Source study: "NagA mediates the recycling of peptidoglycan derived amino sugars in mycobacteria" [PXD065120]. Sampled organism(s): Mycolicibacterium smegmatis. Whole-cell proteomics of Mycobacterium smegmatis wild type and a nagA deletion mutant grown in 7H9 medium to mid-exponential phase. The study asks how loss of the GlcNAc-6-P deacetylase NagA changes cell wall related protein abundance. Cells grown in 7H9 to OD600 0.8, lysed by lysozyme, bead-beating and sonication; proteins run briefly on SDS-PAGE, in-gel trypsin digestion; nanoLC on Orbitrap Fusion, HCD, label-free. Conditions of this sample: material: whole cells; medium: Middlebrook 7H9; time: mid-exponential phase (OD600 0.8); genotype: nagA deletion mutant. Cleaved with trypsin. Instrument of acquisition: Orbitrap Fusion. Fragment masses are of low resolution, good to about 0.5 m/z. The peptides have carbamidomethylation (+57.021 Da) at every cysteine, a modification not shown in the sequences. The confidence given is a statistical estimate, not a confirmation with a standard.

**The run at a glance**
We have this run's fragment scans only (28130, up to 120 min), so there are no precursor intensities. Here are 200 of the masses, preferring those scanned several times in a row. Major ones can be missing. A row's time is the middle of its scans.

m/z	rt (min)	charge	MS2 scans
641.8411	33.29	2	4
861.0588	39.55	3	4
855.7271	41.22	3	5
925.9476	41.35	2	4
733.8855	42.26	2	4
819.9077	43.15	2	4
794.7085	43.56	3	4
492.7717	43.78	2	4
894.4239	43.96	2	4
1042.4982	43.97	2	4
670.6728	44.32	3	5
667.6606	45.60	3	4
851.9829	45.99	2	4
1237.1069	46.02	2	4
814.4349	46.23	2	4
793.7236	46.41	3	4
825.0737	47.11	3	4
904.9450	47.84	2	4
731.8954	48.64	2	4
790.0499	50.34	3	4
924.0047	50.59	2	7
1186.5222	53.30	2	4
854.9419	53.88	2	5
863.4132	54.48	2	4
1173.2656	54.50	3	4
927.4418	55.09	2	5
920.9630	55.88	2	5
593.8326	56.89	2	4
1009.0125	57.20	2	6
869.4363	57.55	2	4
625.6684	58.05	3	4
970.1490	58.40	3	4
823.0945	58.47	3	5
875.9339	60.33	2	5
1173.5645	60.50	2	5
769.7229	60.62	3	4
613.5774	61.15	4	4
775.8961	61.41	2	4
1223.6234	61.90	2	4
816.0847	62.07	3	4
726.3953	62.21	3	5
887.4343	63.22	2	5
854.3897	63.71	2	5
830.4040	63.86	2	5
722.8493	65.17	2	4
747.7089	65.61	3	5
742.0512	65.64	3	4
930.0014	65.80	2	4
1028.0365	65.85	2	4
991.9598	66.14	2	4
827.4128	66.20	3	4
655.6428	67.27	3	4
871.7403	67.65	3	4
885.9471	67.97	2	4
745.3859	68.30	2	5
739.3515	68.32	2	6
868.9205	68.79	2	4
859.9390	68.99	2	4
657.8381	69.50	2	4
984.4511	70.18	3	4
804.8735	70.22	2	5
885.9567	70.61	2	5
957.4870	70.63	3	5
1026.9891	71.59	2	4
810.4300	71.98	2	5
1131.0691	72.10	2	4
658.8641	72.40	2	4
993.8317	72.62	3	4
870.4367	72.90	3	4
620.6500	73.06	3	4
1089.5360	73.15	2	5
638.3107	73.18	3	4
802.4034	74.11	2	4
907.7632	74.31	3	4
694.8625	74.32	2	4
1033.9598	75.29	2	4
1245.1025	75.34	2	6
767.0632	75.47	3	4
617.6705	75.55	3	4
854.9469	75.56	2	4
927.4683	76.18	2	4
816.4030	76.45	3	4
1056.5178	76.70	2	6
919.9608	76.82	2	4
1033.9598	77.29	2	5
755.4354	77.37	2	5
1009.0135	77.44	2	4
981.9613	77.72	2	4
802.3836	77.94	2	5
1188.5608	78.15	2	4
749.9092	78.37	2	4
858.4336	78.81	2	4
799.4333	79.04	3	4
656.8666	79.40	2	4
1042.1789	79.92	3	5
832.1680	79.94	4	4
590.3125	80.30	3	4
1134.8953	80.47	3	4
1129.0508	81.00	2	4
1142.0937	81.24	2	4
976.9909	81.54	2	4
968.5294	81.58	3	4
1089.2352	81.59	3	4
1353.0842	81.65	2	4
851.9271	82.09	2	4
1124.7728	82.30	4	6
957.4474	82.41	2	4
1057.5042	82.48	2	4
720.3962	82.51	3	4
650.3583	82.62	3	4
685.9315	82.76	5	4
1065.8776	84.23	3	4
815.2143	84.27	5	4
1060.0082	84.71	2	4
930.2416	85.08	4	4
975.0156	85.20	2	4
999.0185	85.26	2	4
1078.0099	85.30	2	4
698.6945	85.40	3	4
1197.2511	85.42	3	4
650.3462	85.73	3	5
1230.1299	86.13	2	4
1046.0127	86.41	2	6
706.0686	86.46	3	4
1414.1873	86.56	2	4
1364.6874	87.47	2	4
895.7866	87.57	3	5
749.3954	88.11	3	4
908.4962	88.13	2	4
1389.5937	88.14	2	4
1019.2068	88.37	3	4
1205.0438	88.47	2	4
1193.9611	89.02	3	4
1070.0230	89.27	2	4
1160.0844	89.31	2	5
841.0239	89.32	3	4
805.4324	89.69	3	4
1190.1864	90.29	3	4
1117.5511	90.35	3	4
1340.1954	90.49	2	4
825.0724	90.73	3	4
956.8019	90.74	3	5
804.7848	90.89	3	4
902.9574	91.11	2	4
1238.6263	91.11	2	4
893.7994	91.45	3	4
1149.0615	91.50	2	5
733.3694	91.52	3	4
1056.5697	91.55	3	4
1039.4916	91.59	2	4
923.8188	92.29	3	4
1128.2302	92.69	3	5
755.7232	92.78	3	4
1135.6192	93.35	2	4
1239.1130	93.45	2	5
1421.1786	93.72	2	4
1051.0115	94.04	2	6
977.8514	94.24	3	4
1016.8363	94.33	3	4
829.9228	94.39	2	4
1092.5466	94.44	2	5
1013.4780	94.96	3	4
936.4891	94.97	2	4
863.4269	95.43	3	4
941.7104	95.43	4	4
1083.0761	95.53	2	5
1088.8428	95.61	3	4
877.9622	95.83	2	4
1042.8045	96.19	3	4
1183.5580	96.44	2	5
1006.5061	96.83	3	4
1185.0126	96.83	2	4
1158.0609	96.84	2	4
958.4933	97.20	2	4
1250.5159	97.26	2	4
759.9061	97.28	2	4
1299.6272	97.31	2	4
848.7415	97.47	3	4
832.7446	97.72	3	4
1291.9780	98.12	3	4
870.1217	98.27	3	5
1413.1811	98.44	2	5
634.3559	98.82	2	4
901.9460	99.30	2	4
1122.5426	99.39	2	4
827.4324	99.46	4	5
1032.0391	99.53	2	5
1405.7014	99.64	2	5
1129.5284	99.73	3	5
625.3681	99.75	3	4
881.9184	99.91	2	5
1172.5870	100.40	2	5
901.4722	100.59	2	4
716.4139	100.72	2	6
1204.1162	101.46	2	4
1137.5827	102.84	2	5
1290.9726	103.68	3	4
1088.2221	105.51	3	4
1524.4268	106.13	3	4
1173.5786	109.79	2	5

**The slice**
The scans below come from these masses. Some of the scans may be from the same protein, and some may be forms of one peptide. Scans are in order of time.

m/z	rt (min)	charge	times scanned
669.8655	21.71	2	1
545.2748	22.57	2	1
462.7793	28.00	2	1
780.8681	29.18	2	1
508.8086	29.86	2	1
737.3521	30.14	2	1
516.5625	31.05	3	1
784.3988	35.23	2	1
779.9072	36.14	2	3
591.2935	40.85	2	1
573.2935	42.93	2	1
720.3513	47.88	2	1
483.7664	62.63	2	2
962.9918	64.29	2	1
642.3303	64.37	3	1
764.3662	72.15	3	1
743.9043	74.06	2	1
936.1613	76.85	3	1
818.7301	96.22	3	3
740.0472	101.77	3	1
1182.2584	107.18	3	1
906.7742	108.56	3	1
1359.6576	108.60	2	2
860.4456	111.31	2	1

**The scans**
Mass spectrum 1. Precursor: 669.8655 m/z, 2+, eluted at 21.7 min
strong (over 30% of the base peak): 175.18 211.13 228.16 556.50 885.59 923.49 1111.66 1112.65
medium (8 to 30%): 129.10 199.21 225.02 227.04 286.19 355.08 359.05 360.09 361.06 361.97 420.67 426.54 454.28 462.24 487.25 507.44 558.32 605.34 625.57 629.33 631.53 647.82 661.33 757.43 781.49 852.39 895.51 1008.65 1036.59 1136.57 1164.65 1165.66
Identified fragments: [(175.18, "y1+"), (487.25, "y4+"), (558.32, "y5+"), (629.33, "y6+"), (757.43, "y7+"), (885.59, "y8+"), (1111.66, "y10+"), (556.50, "y10++"), (228.16, "b2+"), (454.28, "b4+"), (781.49, "b7+"), (852.39, "b8+"), (923.49, "b9+"), (462.24, "b9++"), (1036.59, "b10+"), (1164.65, "b11+"), (286.19, "y2-NH3+"), (625.57, "y11-H2O++"), (211.13, "b2-NH3+"), (895.51, "a9+"), (1112.65, "y10+ isotope")]
Candidate: ARPEQQAAALQR 0.99

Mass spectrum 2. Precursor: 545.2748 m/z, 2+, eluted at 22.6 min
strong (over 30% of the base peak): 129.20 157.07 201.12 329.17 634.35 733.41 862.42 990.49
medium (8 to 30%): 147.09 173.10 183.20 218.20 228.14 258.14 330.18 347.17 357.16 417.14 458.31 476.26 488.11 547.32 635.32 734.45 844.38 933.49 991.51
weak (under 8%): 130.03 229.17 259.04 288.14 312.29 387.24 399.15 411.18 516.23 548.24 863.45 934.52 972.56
Identified fragments: [(147.09, "y1+"), (218.20, "y2+"), (347.17, "y3+"), (476.26, "y4+"), (547.32, "y5+"), (634.35, "y6+"), (733.41, "y7+"), (862.42, "y8+"), (933.49, "y9+"), (990.49, "y10+"), (157.07, "b2+"), (228.14, "b3+"), (357.16, "b4+"), (201.12, "y2-NH3+"), (972.56, "y10-H2O+"), (129.20, "a2+"), (329.17, "a4+ or y3-H2O+"), (458.31, "y4-H2O+ or y9-H2O++"), (844.38, "y8-H2O+ or a9+"), (548.24, "y5+ isotope"), (635.32, "y6+ isotope"), (734.45, "y7+ isotope"), (863.45, "y8+ isotope"), (934.52, "y9+ isotope"), (991.51, "y10+ isotope")]
Candidate: VGAEVSAEEAK 0.99

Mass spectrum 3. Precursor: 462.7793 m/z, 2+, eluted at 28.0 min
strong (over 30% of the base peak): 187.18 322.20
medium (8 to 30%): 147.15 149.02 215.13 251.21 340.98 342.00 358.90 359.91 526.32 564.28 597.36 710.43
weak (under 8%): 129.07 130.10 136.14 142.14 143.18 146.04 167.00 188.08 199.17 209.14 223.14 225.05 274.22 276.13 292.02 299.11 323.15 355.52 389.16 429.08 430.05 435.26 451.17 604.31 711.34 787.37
Identified fragments: [(147.15, "y1+"), (276.13, "y2+"), (389.16, "y3+"), (526.32, "y4+"), (597.36, "y5+"), (710.43, "y6+"), (215.13, "b2+"), (129.07, "y1-H2O+"), (130.10, "y1-NH3+"), (187.18, "a2+"), (711.34, "y6+ isotope")]
Candidate: TIIAHLEK 0.99

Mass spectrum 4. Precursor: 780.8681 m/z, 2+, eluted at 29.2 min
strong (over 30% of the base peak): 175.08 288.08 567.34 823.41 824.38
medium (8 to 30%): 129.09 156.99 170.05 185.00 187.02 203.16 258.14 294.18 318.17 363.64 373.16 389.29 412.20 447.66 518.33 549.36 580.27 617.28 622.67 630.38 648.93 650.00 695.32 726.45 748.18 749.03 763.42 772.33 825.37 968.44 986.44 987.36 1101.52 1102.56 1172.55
Identified fragments: [(288.08, "y2+"), (518.33, "y4+"), (726.45, "y6+"), (823.41, "y7+"), (412.20, "y7++"), (986.44, "y8+"), (1101.52, "y9+"), (1172.55, "y10+"), (203.16, "b2+"), (318.17, "b3+"), (389.29, "b4+"), (156.99, "y1-H2O+"), (968.44, "y8-H2O+"), (185.00, "b2-H2O+"), (175.08, "y1+ or a2+"), (824.38, "y7+ isotope"), (987.36, "y8+ isotope"), (1102.56, "y9+ isotope")]
Candidate: TTDAADYPHATEIR 0.99

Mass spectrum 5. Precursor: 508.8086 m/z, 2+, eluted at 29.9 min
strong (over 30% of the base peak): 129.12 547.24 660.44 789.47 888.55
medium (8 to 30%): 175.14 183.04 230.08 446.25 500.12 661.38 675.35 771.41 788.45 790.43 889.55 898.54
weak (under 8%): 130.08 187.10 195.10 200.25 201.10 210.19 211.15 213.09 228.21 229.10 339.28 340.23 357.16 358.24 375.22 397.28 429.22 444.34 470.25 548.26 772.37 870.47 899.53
Identified fragments: [(175.14, "y1+"), (375.22, "y3+"), (446.25, "y4+"), (547.24, "y5+"), (660.44, "y6+"), (789.47, "y7+"), (888.55, "y8+"), (228.21, "b2+"), (470.25, "b4+"), (429.22, "y4-NH3+"), (771.41, "y7-H2O+"), (870.47, "y8-H2O+"), (210.19, "b2-H2O+"), (211.15, "b2-NH3+"), (339.28, "b3-H2O+"), (200.25, "a2+"), (500.12, "precursor-H2O++"), (548.26, "y5+ isotope"), (661.38, "y6+ isotope"), (790.43, "y7+ isotope"), (889.55, "y8+ isotope")]
Candidate: KVELTASLR 0.99

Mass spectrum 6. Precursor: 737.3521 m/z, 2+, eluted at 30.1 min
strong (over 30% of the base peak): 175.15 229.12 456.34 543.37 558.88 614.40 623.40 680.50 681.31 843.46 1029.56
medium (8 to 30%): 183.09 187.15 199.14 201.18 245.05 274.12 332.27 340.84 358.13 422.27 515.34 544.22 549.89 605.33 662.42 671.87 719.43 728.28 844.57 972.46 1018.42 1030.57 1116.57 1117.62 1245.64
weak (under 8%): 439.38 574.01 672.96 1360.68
Identified fragments: [(175.15, "y1+"), (456.34, "y4+"), (543.37, "y5+"), (680.50, "y6+"), (340.84, "y6++"), (843.46, "y7+"), (422.27, "y7++"), (972.46, "y8+"), (1029.56, "y9+"), (515.34, "y9++"), (1116.57, "y10+"), (558.88, "y10++"), (1245.64, "y11+"), (623.40, "y11++"), (1360.68, "y12+"), (229.12, "b2+"), (358.13, "b3+"), (1018.42, "b9+"), (439.38, "y4-NH3+"), (662.42, "y6-H2O+"), (614.40, "y11-H2O++"), (671.87, "y12-H2O++"), (201.18, "a2+"), (728.28, "precursor-H2O++"), (544.22, "y5+ isotope"), (681.31, "y6+ isotope"), (844.57, "y7+ isotope"), (1030.57, "y9+ isotope"), (1117.62, "y10+ isotope")]
Candidate: LDESGEYHSPALR 0.99

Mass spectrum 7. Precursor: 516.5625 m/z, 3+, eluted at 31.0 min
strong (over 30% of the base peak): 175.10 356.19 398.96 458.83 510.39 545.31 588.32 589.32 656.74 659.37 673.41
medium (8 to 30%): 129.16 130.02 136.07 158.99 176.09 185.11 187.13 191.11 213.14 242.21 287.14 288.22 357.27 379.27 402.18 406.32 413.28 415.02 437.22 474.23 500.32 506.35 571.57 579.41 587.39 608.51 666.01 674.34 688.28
Identified fragments: [(175.10, "y1+"), (588.32, "y5+"), (659.37, "y6+"), (398.96, "y7++"), (506.35, "y9++"), (406.32, "b3+"), (500.32, "y4-NH3+"), (158.99, "W immonium"), (589.32, "y5+ isotope")]
Candidate: M(ox)EEMTNHAAGWVR 0.75; alternatively MEEM(ox)TNHAAGWVR 0.25

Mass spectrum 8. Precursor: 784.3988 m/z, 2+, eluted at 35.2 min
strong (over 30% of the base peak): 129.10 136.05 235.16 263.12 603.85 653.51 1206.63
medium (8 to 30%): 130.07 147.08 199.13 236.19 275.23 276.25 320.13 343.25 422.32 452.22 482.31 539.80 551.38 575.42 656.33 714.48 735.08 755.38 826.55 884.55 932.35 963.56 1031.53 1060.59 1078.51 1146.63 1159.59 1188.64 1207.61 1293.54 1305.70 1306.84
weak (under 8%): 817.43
Identified fragments: [(147.08, "y1+"), (275.23, "y2+"), (422.32, "y3+"), (551.38, "y4+"), (755.38, "y6+"), (826.55, "y7+"), (963.56, "y8+"), (482.31, "y8++"), (1078.51, "y9+"), (539.80, "y9++"), (575.42, "y10++"), (1206.63, "y11+"), (603.85, "y11++"), (1305.70, "y12+"), (653.51, "y12++"), (735.08, "y13++"), (263.12, "b2+"), (1146.63, "b11+"), (1293.54, "b12+"), (129.10, "y1-H2O+"), (1060.59, "y9-H2O+"), (1188.64, "y11-H2O+"), (235.16, "a2+"), (136.05, "Y immonium"), (1207.61, "y11+ isotope"), (1306.84, "y12+ isotope")]
Candidate: VYVGADHAGFEFKK 0.99

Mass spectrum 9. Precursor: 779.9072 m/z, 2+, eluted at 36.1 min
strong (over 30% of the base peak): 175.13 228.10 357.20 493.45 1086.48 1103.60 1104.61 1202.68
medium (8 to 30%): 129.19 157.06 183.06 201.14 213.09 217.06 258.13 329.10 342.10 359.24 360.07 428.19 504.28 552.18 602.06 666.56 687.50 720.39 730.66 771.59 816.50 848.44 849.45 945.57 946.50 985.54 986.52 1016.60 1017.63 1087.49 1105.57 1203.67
Against scan 2, the neutral mass is about 469.26 Da heavier. Shared peaks include that scan's b2+, b3+ and b4+. Moved by the same mass: that scan's y2+ to 687.50 (y6+ here), y3+ to 816.50 (y7+ here), y4+ to 945.57 (y8+ here), y5+ to 1016.60 (y9+ here), y6+ to 1103.60 (y10+ here).
Identified fragments: [(175.13, "y1+"), (359.24, "y3+"), (687.50, "y6+"), (816.50, "y7+"), (945.57, "y8+"), (1016.60, "y9+"), (1103.60, "y10+"), (1202.68, "y11+"), (602.06, "y11++"), (666.56, "y12++"), (730.66, "y14++"), (157.06, "b2+"), (228.10, "b3+"), (357.20, "b4+"), (129.19, "a2+"), (428.19, "a5+"), (946.50, "y8+ isotope"), (1104.61, "y10+ isotope"), (1203.67, "y11+ isotope")]
Candidate: VGAEVSAEEAKELAR 0.99

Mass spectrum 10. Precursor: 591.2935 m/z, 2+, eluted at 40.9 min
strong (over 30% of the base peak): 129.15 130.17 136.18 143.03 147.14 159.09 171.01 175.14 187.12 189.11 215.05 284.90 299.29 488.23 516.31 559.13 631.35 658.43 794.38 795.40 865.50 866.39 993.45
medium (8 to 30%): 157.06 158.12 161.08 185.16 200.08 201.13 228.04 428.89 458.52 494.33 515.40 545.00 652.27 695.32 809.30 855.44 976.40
Identified fragments: [(175.14, "y1+"), (516.31, "y4+"), (631.35, "y5+"), (794.38, "y6+"), (865.50, "y7+"), (993.45, "y8+"), (189.11, "b2+"), (157.06, "y1-H2O+"), (976.40, "y8-NH3+"), (171.01, "b2-H2O+"), (161.08, "a2+"), (136.18, "Y immonium"), (795.40, "y6+ isotope"), (866.39, "y7+ isotope")]
Candidate: STQAYDVLER 0.99

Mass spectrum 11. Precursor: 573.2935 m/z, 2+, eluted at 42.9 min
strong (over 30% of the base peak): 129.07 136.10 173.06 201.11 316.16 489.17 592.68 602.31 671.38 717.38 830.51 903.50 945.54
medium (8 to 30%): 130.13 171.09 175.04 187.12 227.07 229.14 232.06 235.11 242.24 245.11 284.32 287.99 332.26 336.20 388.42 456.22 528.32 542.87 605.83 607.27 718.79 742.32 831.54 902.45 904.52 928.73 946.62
Identified fragments: [(175.04, "y1+"), (489.17, "y4+"), (602.31, "y5+"), (717.38, "y6+"), (830.51, "y7+"), (945.54, "y8+"), (201.11, "b2+"), (316.16, "b3+"), (173.06, "a2+"), (287.99, "a3+"), (831.54, "y7+ isotope"), (946.62, "y8+ isotope")]
Candidate: AEDLDINVTR 0.99

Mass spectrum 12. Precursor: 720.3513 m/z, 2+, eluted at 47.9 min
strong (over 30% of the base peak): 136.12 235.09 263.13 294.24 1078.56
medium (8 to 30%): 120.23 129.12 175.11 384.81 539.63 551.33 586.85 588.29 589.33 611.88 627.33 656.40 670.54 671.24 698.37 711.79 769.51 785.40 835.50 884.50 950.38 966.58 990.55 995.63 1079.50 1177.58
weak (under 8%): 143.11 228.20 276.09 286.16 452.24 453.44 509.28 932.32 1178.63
Against scan 8, the neutral mass is about 128.10 Da lighter. Shared peaks include that scan's b2+. Shifted by that mass: that scan's y3+ to 294.24 (y2+ here), y6+ to 627.33 (y5+ here), y7+ to 698.37 (y6+ here), y8+ to 835.50 (y7+ here), y9+ to 950.38 (y8+ here).
Identified fragments: [(294.24, "y2+"), (627.33, "y5+"), (698.37, "y6+"), (835.50, "y7+"), (950.38, "y8+"), (1078.56, "y10+"), (539.63, "y10++"), (1177.58, "y11+"), (589.33, "y11++"), (263.13, "b2+"), (509.28, "b10++"), (129.12, "y1-H2O+"), (276.09, "y2-H2O+"), (932.32, "y8-H2O+"), (235.09, "a2+"), (785.40, "a8+"), (120.23, "F immonium"), (136.12, "Y immonium"), (1079.50, "y10+ isotope"), (1178.63, "y11+ isotope")]
Candidate: VYVGADHAGFEFK 0.99

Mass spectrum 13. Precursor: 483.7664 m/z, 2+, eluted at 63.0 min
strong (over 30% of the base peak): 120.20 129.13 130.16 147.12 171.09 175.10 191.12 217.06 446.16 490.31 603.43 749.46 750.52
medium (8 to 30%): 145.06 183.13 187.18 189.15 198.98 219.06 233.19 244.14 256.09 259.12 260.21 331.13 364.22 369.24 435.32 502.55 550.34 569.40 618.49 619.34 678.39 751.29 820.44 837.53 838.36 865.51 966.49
Identified fragments: [(175.10, "y1+"), (490.31, "y4+"), (603.43, "y5+"), (750.52, "y6+"), (865.51, "y7+"), (217.06, "b2+"), (364.22, "b3+"), (259.12, "y2-NH3+"), (198.98, "b2-H2O+"), (189.15, "a2+"), (550.34, "a5+"), (120.20, "F immonium")]
Candidate: TDFLTLTR 0.99

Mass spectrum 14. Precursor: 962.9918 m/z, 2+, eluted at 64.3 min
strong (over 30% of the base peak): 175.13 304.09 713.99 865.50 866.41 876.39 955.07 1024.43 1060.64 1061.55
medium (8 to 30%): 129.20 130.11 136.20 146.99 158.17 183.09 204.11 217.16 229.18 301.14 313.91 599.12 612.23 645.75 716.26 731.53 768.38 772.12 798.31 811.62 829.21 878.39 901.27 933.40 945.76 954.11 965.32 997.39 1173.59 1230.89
Identified fragments: [(175.13, "y1+"), (304.09, "y2+"), (865.50, "y7+"), (612.23, "y11++"), (945.76, "b9+"), (1060.64, "b10+"), (1173.59, "b11+"), (1230.89, "b12+"), (811.62, "b15++"), (158.17, "y1-NH3+"), (129.20, "a1+"), (876.39, "b16++ or y16-H2O++"), (954.11, "precursor-H2O++"), (136.20, "Y immonium"), (1061.55, "b10+ isotope")]
Candidate: RLYGIVEGGDLGYVEER 0.90

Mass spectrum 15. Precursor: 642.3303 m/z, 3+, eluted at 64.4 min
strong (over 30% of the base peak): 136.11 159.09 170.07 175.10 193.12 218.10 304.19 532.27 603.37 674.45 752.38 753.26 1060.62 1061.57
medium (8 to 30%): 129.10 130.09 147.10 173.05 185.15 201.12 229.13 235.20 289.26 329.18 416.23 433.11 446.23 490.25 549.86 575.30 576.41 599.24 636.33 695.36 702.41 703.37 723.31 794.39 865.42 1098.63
The same neutral mass as scan 14, at another charge and at about the same time. The peaks in common include scan 14's b10+, y1+, y2+ and y7+.
Identified fragments: [(175.10, "y1+"), (304.19, "y2+"), (532.27, "y4+"), (695.36, "y5+"), (752.38, "y6+"), (865.42, "y7+"), (490.25, "b4+"), (603.37, "b5+"), (702.41, "b6+"), (1060.62, "b10+"), (129.10, "a1+"), (674.45, "a6+"), (636.33, "precursor-H2O+++"), (136.11, "Y immonium"), (753.26, "y6+ isotope"), (1061.57, "b10+ isotope")]
Candidate: RLYGIVEGGDLGYVEER 0.99

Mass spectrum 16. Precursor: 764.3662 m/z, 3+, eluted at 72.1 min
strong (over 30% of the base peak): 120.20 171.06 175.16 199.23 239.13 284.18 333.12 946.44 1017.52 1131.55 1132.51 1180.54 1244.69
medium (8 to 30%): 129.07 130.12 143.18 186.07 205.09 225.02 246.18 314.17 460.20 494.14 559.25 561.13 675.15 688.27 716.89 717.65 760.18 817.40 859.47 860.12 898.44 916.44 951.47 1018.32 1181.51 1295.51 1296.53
Identified fragments: [(175.16, "y1+"), (246.18, "y2+"), (561.13, "y4+"), (951.47, "y7+"), (1180.54, "y10+"), (1295.51, "y11+"), (716.89, "y12++"), (760.18, "y13++"), (916.44, "y16++"), (205.09, "b2+"), (333.12, "b3+"), (859.47, "b8+"), (120.20, "F immonium"), (1181.51, "y10+ isotope"), (1296.53, "y11+ isotope")]
Candidate: FGQQIVVSHDGGDYLNWEAR 0.99

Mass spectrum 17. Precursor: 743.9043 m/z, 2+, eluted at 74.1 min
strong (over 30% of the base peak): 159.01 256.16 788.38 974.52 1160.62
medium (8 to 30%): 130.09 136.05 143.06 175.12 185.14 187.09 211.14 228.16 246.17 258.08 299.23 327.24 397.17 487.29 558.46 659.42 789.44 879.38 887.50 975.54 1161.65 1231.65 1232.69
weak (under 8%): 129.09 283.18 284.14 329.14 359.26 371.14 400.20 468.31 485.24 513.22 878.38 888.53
Identified fragments: [(175.12, "y1+"), (246.17, "y2+"), (359.26, "y3+"), (487.29, "y4+"), (558.46, "y5+"), (659.42, "y6+"), (788.38, "y7+"), (887.50, "y8+"), (974.52, "y9+"), (1160.62, "y10+"), (1231.65, "y11+"), (143.06, "b2+"), (256.16, "b3+"), (327.24, "b4+"), (513.22, "b5+"), (299.23, "a4+"), (485.24, "a5+"), (228.16, "a3+ or y2-H2O+"), (159.01, "W immonium"), (789.44, "y7+ isotope"), (888.53, "y8+ isotope"), (975.54, "y9+ isotope"), (1161.65, "y10+ isotope"), (1232.69, "y11+ isotope")]
Candidate: AALAWSVETAQLAR 0.99

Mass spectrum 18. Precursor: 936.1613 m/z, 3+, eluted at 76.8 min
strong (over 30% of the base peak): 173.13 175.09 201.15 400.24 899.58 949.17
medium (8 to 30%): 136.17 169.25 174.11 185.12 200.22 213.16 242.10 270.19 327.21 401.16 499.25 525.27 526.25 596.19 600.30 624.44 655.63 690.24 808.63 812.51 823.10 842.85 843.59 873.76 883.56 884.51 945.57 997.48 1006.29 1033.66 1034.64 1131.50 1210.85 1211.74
Identified fragments: [(175.09, "y1+"), (400.24, "y4+"), (499.25, "y5+"), (812.51, "y8+"), (883.56, "y9+"), (842.85, "y18++"), (1210.85, "y26++"), (201.15, "b2+"), (173.13, "a2+"), (1033.66, "y22++ or b23++"), (401.16, "y4+ isotope")]
Candidate: TVADPGSLGIVLGGSGN(deam)GEQIAANKVPGAR 0.65; alternatively anything else 0.35

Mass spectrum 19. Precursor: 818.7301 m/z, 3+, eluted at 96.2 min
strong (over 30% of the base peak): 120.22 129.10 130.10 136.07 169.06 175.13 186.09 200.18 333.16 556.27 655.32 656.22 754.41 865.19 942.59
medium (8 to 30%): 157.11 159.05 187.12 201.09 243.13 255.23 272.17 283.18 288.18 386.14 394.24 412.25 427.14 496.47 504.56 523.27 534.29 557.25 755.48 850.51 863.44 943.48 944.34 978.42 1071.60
Identified fragments: [(175.13, "y1+"), (272.17, "y2+"), (386.14, "y3+"), (556.27, "y5+"), (655.32, "y6+"), (754.41, "y7+"), (942.59, "y9+"), (1071.60, "y10+"), (186.09, "b2+"), (333.16, "b3+"), (978.42, "b18++"), (157.11, "y1-H2O+"), (255.23, "y2-NH3+"), (169.06, "b2-NH3+"), (120.22, "F immonium"), (136.07, "Y immonium"), (557.25, "y5+ isotope"), (755.48, "y7+ isotope"), (943.48, "y9+ isotope")]
Candidate: GQFFVEPGQETYEGMVVGINPR 0.90

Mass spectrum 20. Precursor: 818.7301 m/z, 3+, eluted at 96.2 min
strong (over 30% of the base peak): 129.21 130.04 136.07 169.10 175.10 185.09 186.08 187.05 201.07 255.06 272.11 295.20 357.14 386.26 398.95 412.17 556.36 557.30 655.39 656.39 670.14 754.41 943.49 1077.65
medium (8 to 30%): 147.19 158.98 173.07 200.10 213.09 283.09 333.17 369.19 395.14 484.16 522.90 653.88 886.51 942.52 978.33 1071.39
Same precursor as scan 19 and at about the same time. The peaks in common include scan 19's y1+, y2+, y3+, y5+, y6+, y7+, y9+ and y10+.
Identified fragments: [(175.10, "y1+"), (272.11, "y2+"), (386.26, "y3+"), (556.36, "y5+"), (655.39, "y6+"), (754.41, "y7+"), (942.52, "y9+"), (1071.39, "y10+"), (186.08, "b2+"), (333.17, "b3+"), (978.33, "b18++"), (369.19, "y3-NH3+"), (169.10, "b2-NH3+"), (136.07, "Y immonium"), (656.39, "y6+ isotope")]
Candidate: GQFFVEPGQETYEGMVVGINPR 0.90

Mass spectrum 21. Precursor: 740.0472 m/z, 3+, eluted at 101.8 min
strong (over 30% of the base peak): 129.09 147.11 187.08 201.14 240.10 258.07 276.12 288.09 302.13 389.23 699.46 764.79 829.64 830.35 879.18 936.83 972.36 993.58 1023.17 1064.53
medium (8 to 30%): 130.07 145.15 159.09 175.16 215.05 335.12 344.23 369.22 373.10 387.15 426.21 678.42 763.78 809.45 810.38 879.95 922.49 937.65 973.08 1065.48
Identified fragments: [(147.11, "y1+"), (389.23, "y3+"), (699.46, "y12++"), (763.78, "y13++"), (829.64, "y14++"), (879.18, "y15++"), (936.83, "y16++"), (175.16, "b2+"), (922.49, "b9+"), (129.09, "y1-H2O+"), (258.07, "b3-H2O+ or y2-H2O+"), (276.12, "y2+ or b3+"), (972.36, "y17++ or b18++")]
Candidate: SSTADVMETLARPLELDLEK 0.99

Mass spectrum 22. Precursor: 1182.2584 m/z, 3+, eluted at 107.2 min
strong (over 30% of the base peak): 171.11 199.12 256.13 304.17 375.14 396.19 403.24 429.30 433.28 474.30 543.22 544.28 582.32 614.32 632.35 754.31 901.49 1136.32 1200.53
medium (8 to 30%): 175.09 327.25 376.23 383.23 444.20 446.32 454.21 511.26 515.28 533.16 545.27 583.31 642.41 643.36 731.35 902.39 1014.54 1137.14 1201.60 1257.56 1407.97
Identified fragments: [(175.09, "y1+"), (383.23, "y3+"), (454.21, "y4+"), (511.26, "y5+"), (582.32, "y6+"), (754.31, "y8+"), (901.49, "y9+"), (1200.53, "y12+"), (1136.32, "y23++"), (1407.97, "y29++"), (199.12, "b2+"), (256.13, "b3+"), (403.24, "b4+"), (731.35, "b8+"), (642.41, "b7-H2O+"), (643.36, "b7-NH3+"), (171.11, "a2+"), (474.30, "a5+"), (632.35, "a7+"), (1014.54, "y10+ or b11-H2O+"), (583.31, "y6+ isotope"), (902.39, "y9+ isotope")]
Candidate: VVGFVASAPGFGGQPGVVNGASELFGEIFGDAGAHAR 0.90

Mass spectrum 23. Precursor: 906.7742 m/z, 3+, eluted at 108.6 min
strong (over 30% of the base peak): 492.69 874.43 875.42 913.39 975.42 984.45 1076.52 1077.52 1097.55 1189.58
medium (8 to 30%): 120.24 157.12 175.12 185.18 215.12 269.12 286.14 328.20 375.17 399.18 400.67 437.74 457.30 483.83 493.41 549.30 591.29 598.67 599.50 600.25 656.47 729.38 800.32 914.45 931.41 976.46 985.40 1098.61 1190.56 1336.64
Identified fragments: [(175.12, "y1+"), (375.17, "y3+"), (591.29, "y5+"), (874.43, "y7+"), (437.74, "y7++"), (975.42, "y8+"), (1076.52, "y9+"), (1189.58, "y10+"), (1336.64, "y11+"), (269.12, "b2+"), (600.25, "b5+"), (729.38, "b6+"), (800.32, "b7+"), (400.67, "b7++"), (913.39, "b8+"), (457.30, "b8++"), (984.45, "b9+"), (492.69, "b9++"), (1097.55, "b10+"), (549.30, "b10++"), (598.67, "b11++"), (656.47, "b12++"), (157.12, "y1-H2O+"), (286.14, "y2-H2O+"), (875.42, "y7+ isotope"), (914.45, "b8+ isotope"), (976.46, "y8+ isotope"), (985.40, "b9+ isotope"), (1077.52, "y9+ isotope"), (1098.61, "b10+ isotope"), (1190.56, "y10+ isotope")]
Candidate: MHTTEEALAIVDAFLTTPWSEAER 0.99

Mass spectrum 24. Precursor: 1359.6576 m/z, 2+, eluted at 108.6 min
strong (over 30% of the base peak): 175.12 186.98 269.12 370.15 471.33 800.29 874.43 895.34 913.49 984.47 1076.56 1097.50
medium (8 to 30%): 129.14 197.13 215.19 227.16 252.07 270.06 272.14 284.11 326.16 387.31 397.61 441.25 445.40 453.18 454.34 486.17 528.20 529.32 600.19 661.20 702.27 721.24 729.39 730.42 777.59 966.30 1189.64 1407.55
The same neutral mass as scan 23, at another charge and at about the same time. Shared peaks include scan 23's b7+, b8+, b9+, b10+, y1+, y7+, y9+ and y10+.
Identified fragments: [(175.12, "y1+"), (874.43, "y7+"), (1076.56, "y9+"), (1189.64, "y10+"), (269.12, "b2+"), (370.15, "b3+"), (471.33, "b4+"), (600.19, "b5+"), (729.39, "b6+"), (800.29, "b7+"), (913.49, "b8+"), (984.47, "b9+"), (1097.50, "b10+"), (486.17, "y4-H2O+"), (252.07, "b2-NH3+"), (453.18, "b4-H2O+"), (895.34, "b8-H2O+"), (966.30, "b9-H2O+")]
Candidate: MHTTEEALAIVDAFLTTPWSEAER 0.99

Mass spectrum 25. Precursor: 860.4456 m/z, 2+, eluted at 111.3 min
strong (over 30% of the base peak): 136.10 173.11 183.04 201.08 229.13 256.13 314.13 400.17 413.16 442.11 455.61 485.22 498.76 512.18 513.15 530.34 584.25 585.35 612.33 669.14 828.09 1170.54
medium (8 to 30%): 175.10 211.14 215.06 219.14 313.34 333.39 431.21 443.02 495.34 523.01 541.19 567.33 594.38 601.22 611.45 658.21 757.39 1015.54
Identified fragments: [(333.39, "y3+"), (567.33, "y5+"), (1015.54, "y9+"), (201.08, "b2+"), (314.13, "b3+"), (183.04, "b2-H2O+"), (173.11, "a2+"), (136.10, "Y immonium")]
Candidate: SLIDYLTEFAYASVK 0.90

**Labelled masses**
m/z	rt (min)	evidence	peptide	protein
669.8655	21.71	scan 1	ARPEQQAAALQR	Transcriptional regulator, GntR family protein (A0QZC9)
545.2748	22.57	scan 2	VGAEVSAEEAK	Endoribonuclease L-PSP family (I7FUB6)
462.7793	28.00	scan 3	TIIAHLEK	Ribose-5-phosphate isomerase B (I7FQK1)
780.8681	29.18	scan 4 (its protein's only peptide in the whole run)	TTDAADYPHATEIR	Phytanoyl-CoA dioxygenase (A0R174) (rests on one peptide)
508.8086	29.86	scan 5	KVELTASLR	typA
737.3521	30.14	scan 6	LDESGEYHSPALR	MSMEG_5792
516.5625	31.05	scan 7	M(ox)EEMTNHAAGWVR (site uncertain)	typA
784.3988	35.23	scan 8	VYVGADHAGFEFKK	Ribose-5-phosphate isomerase B (I7FQK1)
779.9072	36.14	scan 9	VGAEVSAEEAKELAR	Endoribonuclease L-PSP family (I7FUB6)
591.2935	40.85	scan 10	STQAYDVLER	Transcriptional regulator, GntR family protein (A0QZC9)
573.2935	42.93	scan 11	AEDLDINVTR	typA
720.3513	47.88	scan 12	VYVGADHAGFEFK	Ribose-5-phosphate isomerase B (I7FQK1)
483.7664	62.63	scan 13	TDFLTLTR	typA
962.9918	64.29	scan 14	RLYGIVEGGDLGYVEER	MSMEG_5792
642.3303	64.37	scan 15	RLYGIVEGGDLGYVEER	MSMEG_5792
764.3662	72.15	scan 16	FGQQIVVSHDGGDYLNWEAR	MSMEG_5792
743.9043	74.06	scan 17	AALAWSVETAQLAR	Ribose-5-phosphate isomerase B (I7FQK1)
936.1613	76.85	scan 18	TVADPGSLGIVLGGSGN(deam)GEQIAANKVPGAR (uncertain)	Ribose-5-phosphate isomerase B (I7FQK1), if the peptide is right
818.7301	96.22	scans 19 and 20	GQFFVEPGQETYEGMVVGINPR	typA
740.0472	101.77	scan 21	SSTADVMETLARPLELDLEK	typA
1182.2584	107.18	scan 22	VVGFVASAPGFGGQPGVVNGASELFGEIFGDAGAHAR	Endoribonuclease L-PSP family (I7FUB6)
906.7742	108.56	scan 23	MHTTEEALAIVDAFLTTPWSEAER	Ribose-5-phosphate isomerase B (I7FQK1)
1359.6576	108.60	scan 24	MHTTEEALAIVDAFLTTPWSEAER	Ribose-5-phosphate isomerase B (I7FQK1)
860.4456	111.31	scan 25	SLIDYLTEFAYASVK	Transcriptional regulator, GntR family protein (A0QZC9)

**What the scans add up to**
- Scans 1, 10 and 25: 3 peptides of Transcriptional regulator, GntR family protein (MSMEG_3980, A0QZC9). These scans cover residues 6-15, 97-108 and 197-211 of its 214 residues.
- Scans 2, 9 and 22: 3 peptides of Endoribonuclease L-PSP family (MSMEI_6031, I7FUB6). These scans cover residues 56-70 and 95-131 of its 158 residues.
- Scans 3, 8, 12, 17, 23 and 24: 5 peptides of Ribose-5-phosphate isomerase B (MSMEI_4566, I7FQK1). These scans cover residues 3-24, 84-97 and 111-134 of its 159 residues. Scan 18 may belong here too.
- Scans 5, 7, 11, 13, 19, 20 and 21: 6 peptides of Large ribosomal subunit assembly factor BipA (typA, I7G6X1). These scans cover residues 452-464, 479-486, 533-564, 573-592 and 614-622 of its 633 residues.
- Scans 6, 14, 15 and 16: 3 peptides of Peroxynitrite isomerase 2 (MSMEG_5792, A0R4D2). These scans cover residues 82-101, 105-117 and 182-198 of its 218 residues.